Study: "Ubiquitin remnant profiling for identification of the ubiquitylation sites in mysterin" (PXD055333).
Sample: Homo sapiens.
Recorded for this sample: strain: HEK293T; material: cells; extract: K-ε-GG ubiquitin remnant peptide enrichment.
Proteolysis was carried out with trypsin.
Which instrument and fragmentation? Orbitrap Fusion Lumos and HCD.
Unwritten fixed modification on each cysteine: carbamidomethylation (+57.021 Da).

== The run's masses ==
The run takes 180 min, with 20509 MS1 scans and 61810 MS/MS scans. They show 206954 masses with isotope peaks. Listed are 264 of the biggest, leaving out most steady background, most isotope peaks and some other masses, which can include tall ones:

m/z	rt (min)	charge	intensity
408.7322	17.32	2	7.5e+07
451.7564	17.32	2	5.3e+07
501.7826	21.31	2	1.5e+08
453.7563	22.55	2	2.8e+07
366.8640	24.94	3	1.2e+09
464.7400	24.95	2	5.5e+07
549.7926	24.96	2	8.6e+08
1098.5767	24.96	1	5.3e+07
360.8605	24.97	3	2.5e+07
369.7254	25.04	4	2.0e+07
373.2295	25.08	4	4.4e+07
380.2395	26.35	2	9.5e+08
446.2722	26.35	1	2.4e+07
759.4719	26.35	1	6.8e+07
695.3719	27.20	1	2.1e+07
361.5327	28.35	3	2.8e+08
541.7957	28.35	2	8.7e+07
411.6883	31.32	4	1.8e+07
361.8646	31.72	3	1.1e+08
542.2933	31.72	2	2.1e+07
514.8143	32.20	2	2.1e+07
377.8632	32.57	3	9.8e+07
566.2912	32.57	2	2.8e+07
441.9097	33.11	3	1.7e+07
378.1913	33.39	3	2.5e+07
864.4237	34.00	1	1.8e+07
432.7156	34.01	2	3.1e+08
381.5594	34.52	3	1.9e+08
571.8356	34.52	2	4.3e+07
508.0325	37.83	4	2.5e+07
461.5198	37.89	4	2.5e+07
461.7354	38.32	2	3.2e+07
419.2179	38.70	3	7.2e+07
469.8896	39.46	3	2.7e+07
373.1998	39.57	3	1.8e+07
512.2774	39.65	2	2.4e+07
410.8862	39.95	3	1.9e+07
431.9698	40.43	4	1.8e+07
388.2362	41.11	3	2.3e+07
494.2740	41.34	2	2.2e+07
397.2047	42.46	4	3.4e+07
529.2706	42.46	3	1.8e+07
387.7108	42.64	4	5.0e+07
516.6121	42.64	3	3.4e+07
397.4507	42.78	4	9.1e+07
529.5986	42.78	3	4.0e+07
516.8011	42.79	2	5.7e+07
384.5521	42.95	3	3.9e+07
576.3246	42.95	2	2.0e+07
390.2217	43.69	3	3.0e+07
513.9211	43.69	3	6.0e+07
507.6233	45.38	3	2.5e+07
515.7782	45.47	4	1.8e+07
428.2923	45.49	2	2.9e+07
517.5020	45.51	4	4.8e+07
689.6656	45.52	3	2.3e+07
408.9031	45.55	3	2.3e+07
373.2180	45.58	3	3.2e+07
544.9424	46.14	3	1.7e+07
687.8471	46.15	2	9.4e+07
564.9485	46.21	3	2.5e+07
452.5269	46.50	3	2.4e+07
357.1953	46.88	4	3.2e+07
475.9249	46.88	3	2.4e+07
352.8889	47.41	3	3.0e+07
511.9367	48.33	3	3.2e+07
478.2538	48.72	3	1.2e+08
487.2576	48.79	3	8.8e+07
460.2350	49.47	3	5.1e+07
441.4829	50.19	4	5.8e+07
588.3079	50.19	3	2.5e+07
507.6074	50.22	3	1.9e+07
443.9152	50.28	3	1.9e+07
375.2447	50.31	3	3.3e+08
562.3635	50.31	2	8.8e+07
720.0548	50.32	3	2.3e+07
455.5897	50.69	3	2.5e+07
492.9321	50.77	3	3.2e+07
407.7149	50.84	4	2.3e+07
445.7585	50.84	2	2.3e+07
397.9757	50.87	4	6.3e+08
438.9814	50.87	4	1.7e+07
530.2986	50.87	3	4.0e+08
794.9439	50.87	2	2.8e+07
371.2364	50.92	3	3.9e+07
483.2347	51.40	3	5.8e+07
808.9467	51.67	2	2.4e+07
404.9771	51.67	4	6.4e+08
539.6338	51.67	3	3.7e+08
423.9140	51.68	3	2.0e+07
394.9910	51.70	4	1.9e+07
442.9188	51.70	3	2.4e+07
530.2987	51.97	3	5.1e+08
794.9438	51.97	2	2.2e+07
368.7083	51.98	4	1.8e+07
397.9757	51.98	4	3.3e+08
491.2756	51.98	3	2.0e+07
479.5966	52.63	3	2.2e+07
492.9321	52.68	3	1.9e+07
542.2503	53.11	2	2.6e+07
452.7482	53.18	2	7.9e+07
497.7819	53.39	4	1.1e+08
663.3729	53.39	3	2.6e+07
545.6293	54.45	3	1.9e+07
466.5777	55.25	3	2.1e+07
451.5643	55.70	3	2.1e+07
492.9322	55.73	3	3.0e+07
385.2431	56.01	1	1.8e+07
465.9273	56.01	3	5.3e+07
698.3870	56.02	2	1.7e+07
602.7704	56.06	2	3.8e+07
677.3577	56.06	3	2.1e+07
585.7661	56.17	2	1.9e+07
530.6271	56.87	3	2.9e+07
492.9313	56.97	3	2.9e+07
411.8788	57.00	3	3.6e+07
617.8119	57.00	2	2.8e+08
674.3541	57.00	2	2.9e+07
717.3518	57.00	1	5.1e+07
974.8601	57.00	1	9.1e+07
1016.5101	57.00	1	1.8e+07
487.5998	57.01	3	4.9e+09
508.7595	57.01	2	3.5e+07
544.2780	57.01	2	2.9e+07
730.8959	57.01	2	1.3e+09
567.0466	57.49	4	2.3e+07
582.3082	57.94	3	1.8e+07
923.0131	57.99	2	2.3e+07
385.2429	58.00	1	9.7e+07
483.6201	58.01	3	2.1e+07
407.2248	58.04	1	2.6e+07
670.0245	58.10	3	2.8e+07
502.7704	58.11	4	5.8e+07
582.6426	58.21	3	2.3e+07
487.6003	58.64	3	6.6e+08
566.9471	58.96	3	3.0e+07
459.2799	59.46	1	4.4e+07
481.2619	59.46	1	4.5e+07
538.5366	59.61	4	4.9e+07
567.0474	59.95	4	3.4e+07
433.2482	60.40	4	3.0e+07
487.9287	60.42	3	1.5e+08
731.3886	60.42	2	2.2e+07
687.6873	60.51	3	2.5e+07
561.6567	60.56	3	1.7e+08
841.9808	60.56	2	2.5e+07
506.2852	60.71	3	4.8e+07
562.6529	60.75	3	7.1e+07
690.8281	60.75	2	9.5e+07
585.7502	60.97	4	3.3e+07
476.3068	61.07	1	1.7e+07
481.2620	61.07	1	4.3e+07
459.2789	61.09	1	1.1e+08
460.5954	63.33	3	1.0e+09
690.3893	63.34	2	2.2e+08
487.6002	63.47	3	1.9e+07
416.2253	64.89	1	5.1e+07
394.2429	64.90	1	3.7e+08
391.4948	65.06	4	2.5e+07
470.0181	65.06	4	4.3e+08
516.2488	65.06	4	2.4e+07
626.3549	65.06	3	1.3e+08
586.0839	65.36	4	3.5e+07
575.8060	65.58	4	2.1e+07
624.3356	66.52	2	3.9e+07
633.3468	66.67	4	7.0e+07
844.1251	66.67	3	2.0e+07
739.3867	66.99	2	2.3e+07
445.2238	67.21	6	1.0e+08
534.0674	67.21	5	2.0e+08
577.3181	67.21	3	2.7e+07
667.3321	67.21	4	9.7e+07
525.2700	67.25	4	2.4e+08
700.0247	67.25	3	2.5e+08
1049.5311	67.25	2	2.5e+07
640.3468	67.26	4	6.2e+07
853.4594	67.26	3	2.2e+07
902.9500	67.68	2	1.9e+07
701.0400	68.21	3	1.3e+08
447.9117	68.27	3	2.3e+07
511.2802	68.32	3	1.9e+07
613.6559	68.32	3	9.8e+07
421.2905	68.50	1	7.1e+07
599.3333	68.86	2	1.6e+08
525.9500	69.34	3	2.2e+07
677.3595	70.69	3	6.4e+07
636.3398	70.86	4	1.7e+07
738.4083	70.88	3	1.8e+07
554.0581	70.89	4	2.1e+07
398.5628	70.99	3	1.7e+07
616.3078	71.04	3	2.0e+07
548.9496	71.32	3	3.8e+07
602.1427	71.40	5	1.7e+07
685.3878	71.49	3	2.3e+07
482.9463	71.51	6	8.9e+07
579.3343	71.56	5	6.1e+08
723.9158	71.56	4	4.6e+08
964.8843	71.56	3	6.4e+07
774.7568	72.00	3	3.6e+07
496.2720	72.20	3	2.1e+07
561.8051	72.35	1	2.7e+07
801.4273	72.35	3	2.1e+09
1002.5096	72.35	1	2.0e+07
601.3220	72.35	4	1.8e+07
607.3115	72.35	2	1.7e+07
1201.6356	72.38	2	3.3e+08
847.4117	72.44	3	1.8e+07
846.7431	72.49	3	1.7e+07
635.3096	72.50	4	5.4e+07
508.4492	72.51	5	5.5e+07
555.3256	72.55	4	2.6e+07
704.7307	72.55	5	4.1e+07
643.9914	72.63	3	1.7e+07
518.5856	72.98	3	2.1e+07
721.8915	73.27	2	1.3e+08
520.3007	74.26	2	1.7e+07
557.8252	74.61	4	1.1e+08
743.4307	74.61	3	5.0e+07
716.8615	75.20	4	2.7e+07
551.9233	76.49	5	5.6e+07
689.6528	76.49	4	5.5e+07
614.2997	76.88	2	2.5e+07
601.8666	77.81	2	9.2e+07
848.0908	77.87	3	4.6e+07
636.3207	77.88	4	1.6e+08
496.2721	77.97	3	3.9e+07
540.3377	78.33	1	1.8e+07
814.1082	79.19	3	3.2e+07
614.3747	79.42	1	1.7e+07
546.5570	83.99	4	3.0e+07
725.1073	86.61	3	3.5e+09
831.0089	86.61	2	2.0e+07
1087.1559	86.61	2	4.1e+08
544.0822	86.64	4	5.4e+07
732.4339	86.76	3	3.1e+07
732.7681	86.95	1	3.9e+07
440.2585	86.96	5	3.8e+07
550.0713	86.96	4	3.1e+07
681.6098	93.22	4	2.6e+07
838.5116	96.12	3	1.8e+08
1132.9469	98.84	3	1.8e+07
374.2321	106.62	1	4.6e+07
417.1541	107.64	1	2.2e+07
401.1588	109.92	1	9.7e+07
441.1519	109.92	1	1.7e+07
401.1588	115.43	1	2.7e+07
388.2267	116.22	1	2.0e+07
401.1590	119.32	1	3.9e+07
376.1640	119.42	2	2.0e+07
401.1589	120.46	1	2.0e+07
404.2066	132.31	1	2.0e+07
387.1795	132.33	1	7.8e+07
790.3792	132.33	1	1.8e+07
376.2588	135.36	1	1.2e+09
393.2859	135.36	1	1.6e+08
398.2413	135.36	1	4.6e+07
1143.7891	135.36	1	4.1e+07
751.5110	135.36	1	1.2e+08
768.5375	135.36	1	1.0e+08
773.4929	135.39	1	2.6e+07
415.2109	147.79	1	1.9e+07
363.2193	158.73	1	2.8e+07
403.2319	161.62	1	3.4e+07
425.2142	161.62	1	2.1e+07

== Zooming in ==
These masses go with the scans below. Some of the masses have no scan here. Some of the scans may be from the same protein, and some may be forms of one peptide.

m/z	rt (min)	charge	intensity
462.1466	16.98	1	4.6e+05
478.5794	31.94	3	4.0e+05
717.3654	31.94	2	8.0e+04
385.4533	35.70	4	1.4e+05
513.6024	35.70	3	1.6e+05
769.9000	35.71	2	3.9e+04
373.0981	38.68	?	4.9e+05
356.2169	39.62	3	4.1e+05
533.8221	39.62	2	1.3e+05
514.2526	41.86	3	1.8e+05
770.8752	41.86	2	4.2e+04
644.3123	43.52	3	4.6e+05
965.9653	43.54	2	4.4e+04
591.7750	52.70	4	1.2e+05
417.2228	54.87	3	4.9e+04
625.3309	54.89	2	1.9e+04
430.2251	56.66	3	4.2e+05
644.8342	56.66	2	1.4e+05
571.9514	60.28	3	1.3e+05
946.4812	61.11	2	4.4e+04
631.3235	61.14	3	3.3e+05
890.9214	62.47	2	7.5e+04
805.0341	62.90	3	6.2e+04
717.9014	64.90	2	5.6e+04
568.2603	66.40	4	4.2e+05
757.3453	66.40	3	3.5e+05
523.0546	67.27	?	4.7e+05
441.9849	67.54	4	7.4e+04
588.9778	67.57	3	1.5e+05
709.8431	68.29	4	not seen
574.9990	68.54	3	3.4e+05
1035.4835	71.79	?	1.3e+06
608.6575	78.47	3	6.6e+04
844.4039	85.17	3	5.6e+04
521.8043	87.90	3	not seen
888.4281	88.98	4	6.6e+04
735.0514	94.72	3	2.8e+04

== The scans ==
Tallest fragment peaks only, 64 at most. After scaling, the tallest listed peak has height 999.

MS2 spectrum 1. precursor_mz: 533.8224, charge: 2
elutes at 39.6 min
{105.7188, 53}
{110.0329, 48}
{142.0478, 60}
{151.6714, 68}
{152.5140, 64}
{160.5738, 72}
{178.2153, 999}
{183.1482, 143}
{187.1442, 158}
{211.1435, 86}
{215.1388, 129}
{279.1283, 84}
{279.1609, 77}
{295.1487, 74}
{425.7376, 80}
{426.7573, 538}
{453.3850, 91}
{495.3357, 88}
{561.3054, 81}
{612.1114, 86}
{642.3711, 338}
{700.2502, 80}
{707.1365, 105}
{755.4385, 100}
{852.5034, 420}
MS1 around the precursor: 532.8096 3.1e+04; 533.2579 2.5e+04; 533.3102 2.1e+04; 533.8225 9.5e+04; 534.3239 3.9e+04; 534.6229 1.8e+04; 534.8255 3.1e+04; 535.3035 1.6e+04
Fragment assignments: y4 = 642.37, y5 = 755.44, y6 = 852.50, y6++ = 426.76, b2 = 215.14, a2 = 187.14, PI-CO internal = 183.15, PI internal = 211.14
Candidates, best first: {"ITPIQK(+114.04)PR": 0.90}
Source protein: SWI/SNF-related matrix-associated actin-dependent regulator of chromatin subfamily A member 4 (SMARCA4, P51532)

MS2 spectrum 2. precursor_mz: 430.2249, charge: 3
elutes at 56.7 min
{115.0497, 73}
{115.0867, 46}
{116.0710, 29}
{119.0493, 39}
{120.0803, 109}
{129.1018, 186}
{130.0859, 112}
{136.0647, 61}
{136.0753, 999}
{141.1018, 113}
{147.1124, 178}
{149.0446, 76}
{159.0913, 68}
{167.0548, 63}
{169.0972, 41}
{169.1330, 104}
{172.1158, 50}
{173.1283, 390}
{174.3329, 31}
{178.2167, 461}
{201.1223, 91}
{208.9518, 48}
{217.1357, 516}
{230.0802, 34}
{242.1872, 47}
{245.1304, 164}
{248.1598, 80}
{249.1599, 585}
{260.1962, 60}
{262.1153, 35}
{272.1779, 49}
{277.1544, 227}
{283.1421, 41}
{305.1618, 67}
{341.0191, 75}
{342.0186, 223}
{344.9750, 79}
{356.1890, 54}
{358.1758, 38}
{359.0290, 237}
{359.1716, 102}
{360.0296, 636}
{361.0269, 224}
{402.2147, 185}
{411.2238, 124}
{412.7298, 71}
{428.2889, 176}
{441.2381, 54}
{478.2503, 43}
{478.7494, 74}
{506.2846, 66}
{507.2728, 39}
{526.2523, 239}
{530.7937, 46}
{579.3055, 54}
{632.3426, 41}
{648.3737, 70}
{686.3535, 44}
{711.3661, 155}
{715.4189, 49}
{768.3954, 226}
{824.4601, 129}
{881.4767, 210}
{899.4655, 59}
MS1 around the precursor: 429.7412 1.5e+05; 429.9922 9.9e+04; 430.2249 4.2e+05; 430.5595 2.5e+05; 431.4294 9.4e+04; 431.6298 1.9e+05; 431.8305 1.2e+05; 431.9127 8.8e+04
Fragment assignments: y1 = 147.11, y2 = 248.16, y3 = 411.22, y4 = 526.25, y5 = 768.40, y6 = 881.48, y6++ = 441.24, b2 = 277.15, y1-H2O = 129.10, y1-NH3 = 130.09, y2-NH3++ = 116.07, a2 = 249.16, imm Y = 136.08
Candidates, best first: {"YLMLK(+114.04)DYTK": 0.99}
Source protein: Melanoma-associated antigen D1 (MAGED1, Q9Y5V3)

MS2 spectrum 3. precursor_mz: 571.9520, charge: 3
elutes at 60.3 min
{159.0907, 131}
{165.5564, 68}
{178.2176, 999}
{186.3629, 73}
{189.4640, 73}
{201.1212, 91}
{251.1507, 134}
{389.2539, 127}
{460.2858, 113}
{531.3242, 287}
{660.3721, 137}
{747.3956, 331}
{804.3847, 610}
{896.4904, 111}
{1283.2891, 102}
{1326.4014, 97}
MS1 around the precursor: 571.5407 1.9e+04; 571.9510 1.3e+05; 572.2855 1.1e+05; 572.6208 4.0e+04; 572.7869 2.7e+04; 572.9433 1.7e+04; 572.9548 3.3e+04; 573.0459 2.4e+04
Fragment assignments: y2 = 389.25, y3 = 460.29, y4 = 531.32, y5 = 660.37, y6 = 747.40, b2 = 251.15, b6 = 804.38, imm W = 159.09
Candidates, best first: {"HLYFWGYSEAAK(+114.04)K": 0.95}
Source protein: Microsomal glutathione S-transferase 2 (MGST2, Q99735)

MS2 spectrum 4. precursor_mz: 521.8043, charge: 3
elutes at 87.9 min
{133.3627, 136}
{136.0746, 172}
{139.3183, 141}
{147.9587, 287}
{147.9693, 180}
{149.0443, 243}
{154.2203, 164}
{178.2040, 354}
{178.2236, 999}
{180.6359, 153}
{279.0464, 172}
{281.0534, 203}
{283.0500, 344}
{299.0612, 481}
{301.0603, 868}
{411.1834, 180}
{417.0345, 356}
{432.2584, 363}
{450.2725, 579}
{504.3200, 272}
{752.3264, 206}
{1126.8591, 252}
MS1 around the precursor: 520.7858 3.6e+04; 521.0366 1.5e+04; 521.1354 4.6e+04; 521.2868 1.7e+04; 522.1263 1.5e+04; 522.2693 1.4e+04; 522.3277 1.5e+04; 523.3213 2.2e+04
Fragment assignments: no assignments
Candidates, best first: unidentified

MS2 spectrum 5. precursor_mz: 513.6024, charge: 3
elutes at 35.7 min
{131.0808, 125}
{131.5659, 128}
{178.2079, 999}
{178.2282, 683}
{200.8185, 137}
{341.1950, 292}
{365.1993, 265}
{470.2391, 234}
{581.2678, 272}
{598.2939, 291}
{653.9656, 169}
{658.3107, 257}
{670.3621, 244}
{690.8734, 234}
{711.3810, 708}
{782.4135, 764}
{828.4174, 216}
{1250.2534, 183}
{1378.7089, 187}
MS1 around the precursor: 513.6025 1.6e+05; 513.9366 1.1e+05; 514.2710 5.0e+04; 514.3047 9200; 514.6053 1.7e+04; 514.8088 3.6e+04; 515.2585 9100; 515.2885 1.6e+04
Fragment assignments: y3 = 341.20, y4 = 470.24, y5 = 598.29, y6 = 711.38, y7 = 782.41, y11++ = 690.87, b5 = 658.31, b7 = 828.42, y5-NH3 = 581.27, a2 = 131.08
Candidates, best first: {"SAK(+114.04)EQVALQEGHK": 0.99}
Source protein: Large neutral amino acids transporter small subunit 4 (SLC43A2, Q8N370)

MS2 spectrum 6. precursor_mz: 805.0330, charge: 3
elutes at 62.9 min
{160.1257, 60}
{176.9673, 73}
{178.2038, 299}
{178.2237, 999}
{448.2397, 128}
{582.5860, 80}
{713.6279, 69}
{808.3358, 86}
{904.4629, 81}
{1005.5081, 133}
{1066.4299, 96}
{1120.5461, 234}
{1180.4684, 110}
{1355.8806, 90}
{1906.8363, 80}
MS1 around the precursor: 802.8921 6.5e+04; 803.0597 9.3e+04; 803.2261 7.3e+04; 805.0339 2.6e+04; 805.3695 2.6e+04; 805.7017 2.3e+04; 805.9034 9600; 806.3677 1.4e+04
Fragment assignments: y4 = 448.24, y9 = 904.46, y10 = 1005.51, y11 = 1120.55, b6 = 808.34, b8 = 1066.43, b9 = 1180.47
Candidates, best first: {"TK(+114.04)SDMMEENIDTSAQAVAETK": 0.90}
Source protein: High mobility group nucleosome-binding domain-containing protein 5 (HMGN5, P82970)

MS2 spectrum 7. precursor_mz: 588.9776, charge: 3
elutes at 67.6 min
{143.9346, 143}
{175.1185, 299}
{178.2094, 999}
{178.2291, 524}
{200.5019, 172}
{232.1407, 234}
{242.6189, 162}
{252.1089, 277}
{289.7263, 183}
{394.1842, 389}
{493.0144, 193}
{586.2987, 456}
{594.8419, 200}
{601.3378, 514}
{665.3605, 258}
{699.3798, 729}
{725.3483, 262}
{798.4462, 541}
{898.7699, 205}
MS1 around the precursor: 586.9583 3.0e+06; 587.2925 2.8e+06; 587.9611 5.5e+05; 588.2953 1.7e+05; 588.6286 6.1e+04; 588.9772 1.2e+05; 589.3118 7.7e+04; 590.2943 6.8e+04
Fragment assignments: y1 = 175.12, y4 = 586.30, y5 = 699.38, y6 = 798.45, b2 = 252.11, b4 = 394.18, b7 = 725.35
Candidates, best first: {"NHAAPFSK(+114.04)VLTFYR": 0.99}
Source protein: Heat shock 70 kDa protein 4 (HSPA4, P34932)

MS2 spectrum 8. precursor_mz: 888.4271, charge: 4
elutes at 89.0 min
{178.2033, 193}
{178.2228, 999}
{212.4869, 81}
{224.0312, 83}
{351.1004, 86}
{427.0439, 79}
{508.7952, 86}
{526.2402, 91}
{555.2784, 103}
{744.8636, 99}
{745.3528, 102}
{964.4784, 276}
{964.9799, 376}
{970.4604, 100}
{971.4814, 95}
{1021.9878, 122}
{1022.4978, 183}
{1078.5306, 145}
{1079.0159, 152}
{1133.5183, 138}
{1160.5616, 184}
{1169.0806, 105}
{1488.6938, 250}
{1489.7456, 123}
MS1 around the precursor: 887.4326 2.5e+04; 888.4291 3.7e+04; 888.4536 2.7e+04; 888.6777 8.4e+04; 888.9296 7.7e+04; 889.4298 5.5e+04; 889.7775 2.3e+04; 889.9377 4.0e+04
Fragment assignments: y10 = 1488.69, y10++ = 744.86, y14++ = 964.48, y15++ = 1021.99, y16++ = 1078.53, b9 = 970.46, b10 = 1133.52, y14++ 13C = 964.98, y15++ 13C = 1022.50
Candidates, best first: {"VVEEIN(+0.98)GNNYVYIDPTQLPYDHK(+114.04)WEFPR": 0.45, "VVEEINGNN(+0.98)YVYIDPTQLPYDHK(+114.04)WEFPR": 0.10, "VVEEINGN(+0.98)NYVYIDPTQLPYDHK(+114.04)WEFPR": 0.10}
Source protein: Mast/stem cell growth factor receptor Kit (KIT, P10721), if the peptide is right

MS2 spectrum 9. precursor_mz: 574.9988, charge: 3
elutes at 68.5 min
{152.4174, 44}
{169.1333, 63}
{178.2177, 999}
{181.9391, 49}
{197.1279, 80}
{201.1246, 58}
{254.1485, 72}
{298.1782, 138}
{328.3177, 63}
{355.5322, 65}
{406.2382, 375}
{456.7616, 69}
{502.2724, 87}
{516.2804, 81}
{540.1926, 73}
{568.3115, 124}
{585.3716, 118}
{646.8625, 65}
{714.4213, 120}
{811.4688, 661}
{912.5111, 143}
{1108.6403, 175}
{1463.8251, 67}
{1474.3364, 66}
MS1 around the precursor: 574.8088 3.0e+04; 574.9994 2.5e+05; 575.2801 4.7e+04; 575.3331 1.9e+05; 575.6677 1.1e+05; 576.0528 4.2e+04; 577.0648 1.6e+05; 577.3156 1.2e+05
Fragment assignments: y4 = 585.37, y5 = 714.42, y6++ = 406.24, y7++ = 456.76, y9 = 1108.64, b2 = 201.12, b5 = 516.28, b8 = 811.47, b9 = 912.51, b3-H2O = 254.15, VP-CO internal = 169.13, VP internal = 197.13, PVT internal = 298.18, PEVK(+114.04) internal = 568.31
Candidates, best first: {"LSAMLVPVTPEVK(+114.04)PK": 0.75, "LSAMLVPVTPEVKPK(+114.04)": 0.20}
The doubt is over which residue is modified.
Source protein: High mobility group nucleosome-binding domain-containing protein 5 (HMGN5, P82970)

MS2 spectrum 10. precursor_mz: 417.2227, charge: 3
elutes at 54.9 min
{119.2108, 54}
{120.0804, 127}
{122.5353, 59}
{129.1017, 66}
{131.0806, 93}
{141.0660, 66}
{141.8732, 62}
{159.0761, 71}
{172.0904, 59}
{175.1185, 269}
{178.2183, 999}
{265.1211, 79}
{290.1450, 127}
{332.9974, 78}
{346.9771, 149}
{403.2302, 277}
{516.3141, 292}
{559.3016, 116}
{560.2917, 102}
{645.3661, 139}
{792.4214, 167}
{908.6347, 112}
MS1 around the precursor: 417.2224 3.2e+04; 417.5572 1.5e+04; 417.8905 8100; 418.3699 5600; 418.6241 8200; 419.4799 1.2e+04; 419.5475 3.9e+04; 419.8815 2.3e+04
Fragment assignments: y1 = 175.12, y2 = 290.15, y3 = 403.23, y4 = 516.31, y6 = 792.42, b2 = 159.08, b2-H2O = 141.07, a2 = 131.08, imm F = 120.08
Candidates, best first: {"ASGK(+114.04)FELLDR": 0.99}
Source protein: SWI/SNF-related matrix-associated actin-dependent regulator of chromatin subfamily A member 4 (SMARCA4, P51532) (or a close relative)

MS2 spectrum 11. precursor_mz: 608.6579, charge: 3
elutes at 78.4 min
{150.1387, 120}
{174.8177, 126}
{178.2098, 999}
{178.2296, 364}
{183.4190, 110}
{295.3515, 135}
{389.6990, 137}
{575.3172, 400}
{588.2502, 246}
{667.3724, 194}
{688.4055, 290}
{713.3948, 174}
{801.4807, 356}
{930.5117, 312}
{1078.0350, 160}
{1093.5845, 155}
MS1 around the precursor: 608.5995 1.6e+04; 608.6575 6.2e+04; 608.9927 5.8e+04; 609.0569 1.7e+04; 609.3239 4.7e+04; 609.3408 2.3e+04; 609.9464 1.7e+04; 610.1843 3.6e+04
Fragment assignments: y4 = 575.32, y5 = 688.41, y6 = 801.48, y7 = 930.51, y8 = 1093.58, b8-CH4SO = 667.37
Candidates, best first: {"AGLGTAM(+15.99)LYELIEK(+114.04)GK": 0.85, "AGLGTAM(+15.99)LYELIEKGK(+114.04)": 0.05}
The doubt is over which residue is modified.
Source protein: E3 ubiquitin-protein ligase RNF25 (RNF25, Q96BH1)

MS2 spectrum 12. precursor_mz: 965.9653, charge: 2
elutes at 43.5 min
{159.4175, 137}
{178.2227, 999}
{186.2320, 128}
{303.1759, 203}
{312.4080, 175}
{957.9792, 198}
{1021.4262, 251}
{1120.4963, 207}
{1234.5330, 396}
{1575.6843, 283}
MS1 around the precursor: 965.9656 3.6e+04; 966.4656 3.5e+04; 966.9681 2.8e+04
Fragment assignments: y2 = 303.18, y9 = 1021.43, y10 = 1120.50, y11 = 1234.53, y14 = 1575.68
Candidates, best first: {"K(+114.04)INNLNVEENSSGDQR": 0.90}
Source protein: Melanoma-associated antigen D1 (MAGED1, Q9Y5V3)

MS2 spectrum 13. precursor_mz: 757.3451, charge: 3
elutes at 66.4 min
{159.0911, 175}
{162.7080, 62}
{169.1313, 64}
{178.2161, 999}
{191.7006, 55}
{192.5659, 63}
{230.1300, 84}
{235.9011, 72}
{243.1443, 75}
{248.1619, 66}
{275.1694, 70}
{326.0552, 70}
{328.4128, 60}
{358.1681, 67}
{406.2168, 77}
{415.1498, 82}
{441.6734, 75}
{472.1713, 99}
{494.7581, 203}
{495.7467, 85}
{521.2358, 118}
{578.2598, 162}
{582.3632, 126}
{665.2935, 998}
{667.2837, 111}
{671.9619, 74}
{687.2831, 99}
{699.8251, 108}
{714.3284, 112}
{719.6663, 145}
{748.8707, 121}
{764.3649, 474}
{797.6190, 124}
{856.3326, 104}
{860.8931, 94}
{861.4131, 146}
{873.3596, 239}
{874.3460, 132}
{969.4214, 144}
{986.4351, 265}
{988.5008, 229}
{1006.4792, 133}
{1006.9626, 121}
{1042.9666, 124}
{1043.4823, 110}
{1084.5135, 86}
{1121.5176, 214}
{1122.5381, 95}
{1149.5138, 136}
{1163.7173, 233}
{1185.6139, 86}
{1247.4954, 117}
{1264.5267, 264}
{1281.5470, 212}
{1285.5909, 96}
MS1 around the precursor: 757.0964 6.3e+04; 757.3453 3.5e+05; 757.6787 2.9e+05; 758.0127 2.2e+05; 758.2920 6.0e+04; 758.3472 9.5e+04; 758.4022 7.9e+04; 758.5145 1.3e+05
Fragment assignments: y2 = 275.17, y3 = 406.22, y4 = 521.24, y5 = 578.26, y6 = 665.29, y7 = 764.36, y8 = 1006.48, y9 = 1121.52, y14++ = 860.89, y16++ = 1006.96, b5 = 687.28, b7 = 873.36, b8 = 986.44, b9 = 1149.51, b10 = 1264.53, y8-H2O = 988.50, a2 = 230.13, imm W = 159.09
Candidates, best first: {"WAEYHADIYDK(+114.04)VSGDMQK": 0.99}
Source protein: 14 kDa phosphohistidine phosphatase (PHPT1, Q9NRX4)

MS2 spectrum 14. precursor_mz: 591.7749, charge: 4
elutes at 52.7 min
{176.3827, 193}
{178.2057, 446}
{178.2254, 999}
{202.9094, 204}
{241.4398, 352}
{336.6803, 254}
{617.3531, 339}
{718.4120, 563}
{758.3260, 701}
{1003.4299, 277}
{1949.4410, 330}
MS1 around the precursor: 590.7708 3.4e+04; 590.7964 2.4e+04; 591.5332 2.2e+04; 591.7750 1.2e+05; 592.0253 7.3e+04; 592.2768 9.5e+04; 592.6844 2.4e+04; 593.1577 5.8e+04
Fragment assignments: y4 = 617.35, y5 = 718.41, b13++ = 758.33
Candidates, best first: {"NKEDQYDHLDAADMTK(+114.04)VEK": 0.55, "NKEDQYDHLDAADMTKVEK(+114.04)": 0.05}
The doubt is over which residue is modified.
Source protein: Heat shock 70 kDa protein 4 (HSPA4, P34932), if the peptide is right

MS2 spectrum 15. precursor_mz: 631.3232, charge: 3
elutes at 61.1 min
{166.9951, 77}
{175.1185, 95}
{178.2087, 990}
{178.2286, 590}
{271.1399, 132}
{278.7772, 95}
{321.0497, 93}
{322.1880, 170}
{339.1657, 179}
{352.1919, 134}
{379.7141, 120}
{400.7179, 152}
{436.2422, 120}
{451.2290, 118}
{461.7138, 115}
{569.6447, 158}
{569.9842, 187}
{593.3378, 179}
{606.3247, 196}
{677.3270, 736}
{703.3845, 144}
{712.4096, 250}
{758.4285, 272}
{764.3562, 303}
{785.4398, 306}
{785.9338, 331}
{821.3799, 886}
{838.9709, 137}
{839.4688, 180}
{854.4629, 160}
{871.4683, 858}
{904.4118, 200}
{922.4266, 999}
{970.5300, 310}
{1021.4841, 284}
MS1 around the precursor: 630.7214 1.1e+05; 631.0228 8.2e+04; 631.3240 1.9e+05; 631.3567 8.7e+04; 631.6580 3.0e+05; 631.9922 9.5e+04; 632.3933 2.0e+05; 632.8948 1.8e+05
Fragment assignments: y1 = 175.12, y3 = 451.23, y5 = 677.33, y5++ = 339.17, y6 = 764.36, y7 = 821.38, y8 = 922.43, y8++ = 461.71, y9 = 1021.48, b4 = 606.32, b5 = 703.38, b5++ = 352.19, b6++ = 400.72, b7 = 871.47, b7++ = 436.24, b8 = 970.53, y8-H2O = 904.41
Candidates, best first: {"YK(+114.04)VTPPAVTGSPEFER": 0.99}
Source protein: Microsomal glutathione S-transferase 2 (MGST2, Q99735)

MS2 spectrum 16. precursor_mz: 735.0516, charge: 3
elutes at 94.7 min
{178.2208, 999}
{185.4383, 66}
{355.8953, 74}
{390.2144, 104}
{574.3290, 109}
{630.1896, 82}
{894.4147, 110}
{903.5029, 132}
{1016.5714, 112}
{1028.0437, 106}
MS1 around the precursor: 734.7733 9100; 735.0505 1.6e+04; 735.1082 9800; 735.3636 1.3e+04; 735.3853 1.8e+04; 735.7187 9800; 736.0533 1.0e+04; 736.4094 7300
Fragment assignments: y3 = 390.21, y5 = 574.33, y7 = 903.50, y8 = 1016.57, y18-NH3++ = 1028.04
Candidates, best first: {"MDKVGDALEEVLSK(+114.04)ALSQR": 0.60}
Source protein: Growth arrest and DNA damage-inducible protein GADD45 alpha (GADD45A, P24522), if the peptide is right

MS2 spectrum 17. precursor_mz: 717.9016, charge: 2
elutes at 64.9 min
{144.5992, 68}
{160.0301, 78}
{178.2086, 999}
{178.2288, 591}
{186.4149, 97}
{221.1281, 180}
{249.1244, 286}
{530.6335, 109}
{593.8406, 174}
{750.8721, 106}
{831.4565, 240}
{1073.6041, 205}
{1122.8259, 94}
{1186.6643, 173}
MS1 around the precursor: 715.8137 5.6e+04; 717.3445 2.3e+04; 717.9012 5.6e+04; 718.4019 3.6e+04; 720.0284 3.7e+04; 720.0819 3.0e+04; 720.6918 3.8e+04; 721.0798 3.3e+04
Fragment assignments: y7 = 831.46, y8 = 1073.60, y9 = 1186.66, y9++ = 593.84, b2 = 249.12, a2 = 221.13
Candidates, best first: {"TFIK(+114.04)DDTLLVR": 0.90}
Source protein: TNF receptor-associated factor 6 (TRAF6, Q9Y4K3)

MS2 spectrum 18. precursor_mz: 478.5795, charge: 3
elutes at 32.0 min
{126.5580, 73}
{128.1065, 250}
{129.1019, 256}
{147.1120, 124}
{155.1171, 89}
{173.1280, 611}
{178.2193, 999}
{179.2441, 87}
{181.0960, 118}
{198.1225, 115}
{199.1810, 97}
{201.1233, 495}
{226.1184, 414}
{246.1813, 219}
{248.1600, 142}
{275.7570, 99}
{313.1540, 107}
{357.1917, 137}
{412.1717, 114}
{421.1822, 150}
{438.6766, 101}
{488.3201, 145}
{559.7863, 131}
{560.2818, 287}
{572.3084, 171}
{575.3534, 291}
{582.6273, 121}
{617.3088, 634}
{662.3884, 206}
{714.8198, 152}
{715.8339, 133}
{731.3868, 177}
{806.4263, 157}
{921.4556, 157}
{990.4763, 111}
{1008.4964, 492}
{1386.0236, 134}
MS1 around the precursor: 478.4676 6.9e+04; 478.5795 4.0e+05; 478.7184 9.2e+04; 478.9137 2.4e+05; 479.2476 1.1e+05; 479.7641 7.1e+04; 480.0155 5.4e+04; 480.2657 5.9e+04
Fragment assignments: y1 = 147.11, y2 = 246.18, y3 = 488.32, y4 = 575.35, y5 = 662.39, y7 = 806.43, y8 = 921.46, y9 = 1008.50, y11++ = 617.31, b2 = 201.12, y1-H2O = 129.10, y9-H2O = 990.48, y10-H2O++ = 559.79, a2 = 173.13, PQ-CO internal = 198.12, PQ internal = 226.12
Candidates, best first: {"VTPQSDGSSSK(+114.04)VK": 0.99}
Source protein: Heat shock 70 kDa protein 4 (HSPA4, P34932)

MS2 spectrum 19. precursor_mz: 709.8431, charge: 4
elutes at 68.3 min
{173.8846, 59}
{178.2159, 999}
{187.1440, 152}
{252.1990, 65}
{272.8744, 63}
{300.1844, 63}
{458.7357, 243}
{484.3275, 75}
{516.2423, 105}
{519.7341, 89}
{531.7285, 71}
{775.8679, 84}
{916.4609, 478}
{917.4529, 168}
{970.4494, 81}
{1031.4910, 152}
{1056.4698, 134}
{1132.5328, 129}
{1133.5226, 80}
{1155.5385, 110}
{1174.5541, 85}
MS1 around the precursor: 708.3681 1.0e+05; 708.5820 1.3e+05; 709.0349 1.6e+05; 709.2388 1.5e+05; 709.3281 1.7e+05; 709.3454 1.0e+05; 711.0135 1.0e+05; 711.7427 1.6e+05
Fragment assignments: y7 = 916.46, y7++ = 458.74, y8 = 1031.49, y8++ = 516.24, y9 = 1132.53, y13++ = 775.87, b11-H2O = 1056.47, b12-H2O = 1155.54
Candidates, best first: {"VGEAFHASSTSVLVDGFTDPSNNK(+114.04)SR": 0.60}
Source protein: Mothers against decapentaplegic homolog 5 (SMAD5, Q99717), if the peptide is right

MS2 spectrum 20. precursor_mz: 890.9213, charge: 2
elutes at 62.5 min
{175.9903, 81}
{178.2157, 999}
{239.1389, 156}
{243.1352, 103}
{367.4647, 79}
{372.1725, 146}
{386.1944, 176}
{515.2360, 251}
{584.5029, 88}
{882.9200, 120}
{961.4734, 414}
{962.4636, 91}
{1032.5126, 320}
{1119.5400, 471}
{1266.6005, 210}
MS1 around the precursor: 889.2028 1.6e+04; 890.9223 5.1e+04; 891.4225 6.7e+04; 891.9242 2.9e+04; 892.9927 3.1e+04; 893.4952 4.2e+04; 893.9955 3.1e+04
Fragment assignments: y7 = 961.47, y8 = 1032.51, y9 = 1119.54, y10 = 1266.60, b3 = 386.19, b4 = 515.24, b2-H2O = 239.14, LE internal = 243.14
Candidates, best first: {"(+42.01)-TLEEFSAGEQK(+114.04)TER": 0.90}
Source protein: Growth arrest and DNA damage-inducible protein GADD45 alpha (GADD45A, P24522)

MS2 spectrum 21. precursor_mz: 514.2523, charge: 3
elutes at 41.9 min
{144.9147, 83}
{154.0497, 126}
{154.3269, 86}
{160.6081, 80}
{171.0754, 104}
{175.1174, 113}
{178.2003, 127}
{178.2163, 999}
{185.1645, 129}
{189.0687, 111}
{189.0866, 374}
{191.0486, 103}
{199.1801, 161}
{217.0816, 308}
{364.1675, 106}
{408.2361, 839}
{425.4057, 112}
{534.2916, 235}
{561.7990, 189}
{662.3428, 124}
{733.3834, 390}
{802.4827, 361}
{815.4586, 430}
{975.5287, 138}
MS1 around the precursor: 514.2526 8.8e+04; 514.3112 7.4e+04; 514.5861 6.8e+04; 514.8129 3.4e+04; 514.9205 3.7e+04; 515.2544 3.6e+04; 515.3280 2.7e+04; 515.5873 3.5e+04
Fragment assignments: y5 = 534.29, y6 = 662.34, y7 = 733.38, y8 = 975.53, y9++ = 561.80, b2 = 217.08, a2 = 189.09
Candidates, best first: {"SEMAFK(+114.04)AQNATTK": 0.99}
Source protein: Melanoma-associated antigen D1 (MAGED1, Q9Y5V3)

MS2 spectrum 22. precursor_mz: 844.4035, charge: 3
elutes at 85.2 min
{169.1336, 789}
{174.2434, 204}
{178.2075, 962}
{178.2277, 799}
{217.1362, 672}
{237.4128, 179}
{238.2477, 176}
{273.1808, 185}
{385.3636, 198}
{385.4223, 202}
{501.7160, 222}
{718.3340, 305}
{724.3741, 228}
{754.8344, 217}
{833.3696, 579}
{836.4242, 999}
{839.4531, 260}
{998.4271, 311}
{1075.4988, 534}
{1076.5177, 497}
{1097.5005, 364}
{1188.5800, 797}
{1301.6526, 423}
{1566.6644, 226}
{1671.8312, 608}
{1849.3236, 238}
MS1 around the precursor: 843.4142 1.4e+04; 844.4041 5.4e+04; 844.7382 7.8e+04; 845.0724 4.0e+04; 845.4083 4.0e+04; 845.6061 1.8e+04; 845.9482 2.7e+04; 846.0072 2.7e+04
Fragment assignments: y6 = 718.33, y7 = 833.37, y8 = 1075.50, y9 = 1188.58, y10 = 1301.65, y13 = 1671.83, y13++ = 836.42, a2 = 217.14
Candidates, best first: {"LMEEDELPSWIIK(+114.04)DDAEVER": 0.90}
Source protein: SWI/SNF-related matrix-associated actin-dependent regulator of chromatin subfamily A member 4 (SMARCA4, P51532) (or a close relative)

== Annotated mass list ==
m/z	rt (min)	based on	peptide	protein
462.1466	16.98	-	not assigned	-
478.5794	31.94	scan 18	VTPQSDGSSSK(+114.04)VK	HSPA4
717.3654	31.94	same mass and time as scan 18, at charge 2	VTPQSDGSSSK(+114.04)VK	HSPA4
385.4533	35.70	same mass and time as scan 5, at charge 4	SAK(+114.04)EQVALQEGHK	SLC43A2
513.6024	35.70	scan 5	SAK(+114.04)EQVALQEGHK	SLC43A2
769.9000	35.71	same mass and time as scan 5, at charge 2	SAK(+114.04)EQVALQEGHK	SLC43A2
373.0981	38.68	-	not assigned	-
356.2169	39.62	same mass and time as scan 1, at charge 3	ITPIQK(+114.04)PR	SMARCA4
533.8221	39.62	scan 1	ITPIQK(+114.04)PR	SMARCA4
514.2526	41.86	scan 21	SEMAFK(+114.04)AQNATTK	MAGED1
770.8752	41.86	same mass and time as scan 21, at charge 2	SEMAFK(+114.04)AQNATTK	MAGED1
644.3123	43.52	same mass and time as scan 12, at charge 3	K(+114.04)INNLNVEENSSGDQR	MAGED1
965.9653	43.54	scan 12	K(+114.04)INNLNVEENSSGDQR	MAGED1
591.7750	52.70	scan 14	NKEDQYDHLDAADMTK(+114.04)VEK (uncertain)	HSPA4, if the peptide is right
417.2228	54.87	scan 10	ASGK(+114.04)FELLDR	SMARCA4 (or a close relative)
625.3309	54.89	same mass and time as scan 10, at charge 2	ASGK(+114.04)FELLDR	SMARCA4 (or a close relative)
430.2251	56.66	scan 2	YLMLK(+114.04)DYTK	MAGED1
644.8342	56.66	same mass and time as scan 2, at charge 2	YLMLK(+114.04)DYTK	MAGED1
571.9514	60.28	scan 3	HLYFWGYSEAAK(+114.04)K	MGST2
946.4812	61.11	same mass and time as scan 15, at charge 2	YK(+114.04)VTPPAVTGSPEFER	MGST2
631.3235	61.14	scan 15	YK(+114.04)VTPPAVTGSPEFER	MGST2
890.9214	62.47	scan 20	(+42.01)-TLEEFSAGEQK(+114.04)TER	GADD45A
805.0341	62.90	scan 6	TK(+114.04)SDMMEENIDTSAQAVAETK	HMGN5
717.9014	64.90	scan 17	TFIK(+114.04)DDTLLVR	TRAF6
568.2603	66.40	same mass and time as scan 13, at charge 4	WAEYHADIYDK(+114.04)VSGDMQK	PHPT1
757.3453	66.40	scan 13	WAEYHADIYDK(+114.04)VSGDMQK	PHPT1
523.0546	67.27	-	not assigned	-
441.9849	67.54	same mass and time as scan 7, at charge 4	NHAAPFSK(+114.04)VLTFYR	HSPA4
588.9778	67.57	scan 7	NHAAPFSK(+114.04)VLTFYR	HSPA4
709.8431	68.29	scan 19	VGEAFHASSTSVLVDGFTDPSNNK(+114.04)SR (uncertain)	SMAD5, if the peptide is right
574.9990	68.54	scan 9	LSAMLVPVTPEVK(+114.04)PK (site uncertain)	HMGN5
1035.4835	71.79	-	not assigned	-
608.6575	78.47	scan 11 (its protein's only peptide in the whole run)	AGLGTAM(+15.99)LYELIEK(+114.04)GK (site uncertain)	RNF25 (rests on one peptide)
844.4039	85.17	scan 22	LMEEDELPSWIIK(+114.04)DDAEVER	SMARCA4 (or a close relative)
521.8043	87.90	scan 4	not assigned	-
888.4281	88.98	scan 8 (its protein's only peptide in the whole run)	VVEEIN(+0.98)GNNYVYIDPTQLPYDHK(+114.04)WEFPR (only a guess)	KIT, if the peptide is right (rests on one peptide)
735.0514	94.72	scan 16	MDKVGDALEEVLSK(+114.04)ALSQR (uncertain)	GADD45A, if the peptide is right

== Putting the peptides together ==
- Scans 1, 10 and 22: 3 peptides of SWI/SNF-related matrix-associated actin-dependent regulator of chromatin subfamily A member 4 (SMARCA4, P51532). These scans cover residues 352-359, 1078-1087 and 1337-1356 of its 1647 residues. 2 of the peptides could also come from a close relative.
- Scans 2, 12 and 21: 3 peptides of Melanoma-associated antigen D1 (MAGED1, Q9Y5V3). These scans cover residues 142-154, 251-266 and 481-489 of its 778 residues.
- Scans 3 and 15: 2 peptides of Microsomal glutathione S-transferase 2 (MGST2, Q99735). These scans cover residues 33-48 and 91-103 of its 147 residues.
- Scans 6 and 9: 2 peptides of High mobility group nucleosome-binding domain-containing protein 5 (HMGN5, P82970). These scans cover residues 23-37 and 47-67 of its 282 residues.
- Scans 7 and 18: 2 peptides of Heat shock 70 kDa protein 4 (HSPA4, P34932). These scans cover residues 423-436 and 467-479 of its 840 residues. Scan 14 may belong here too.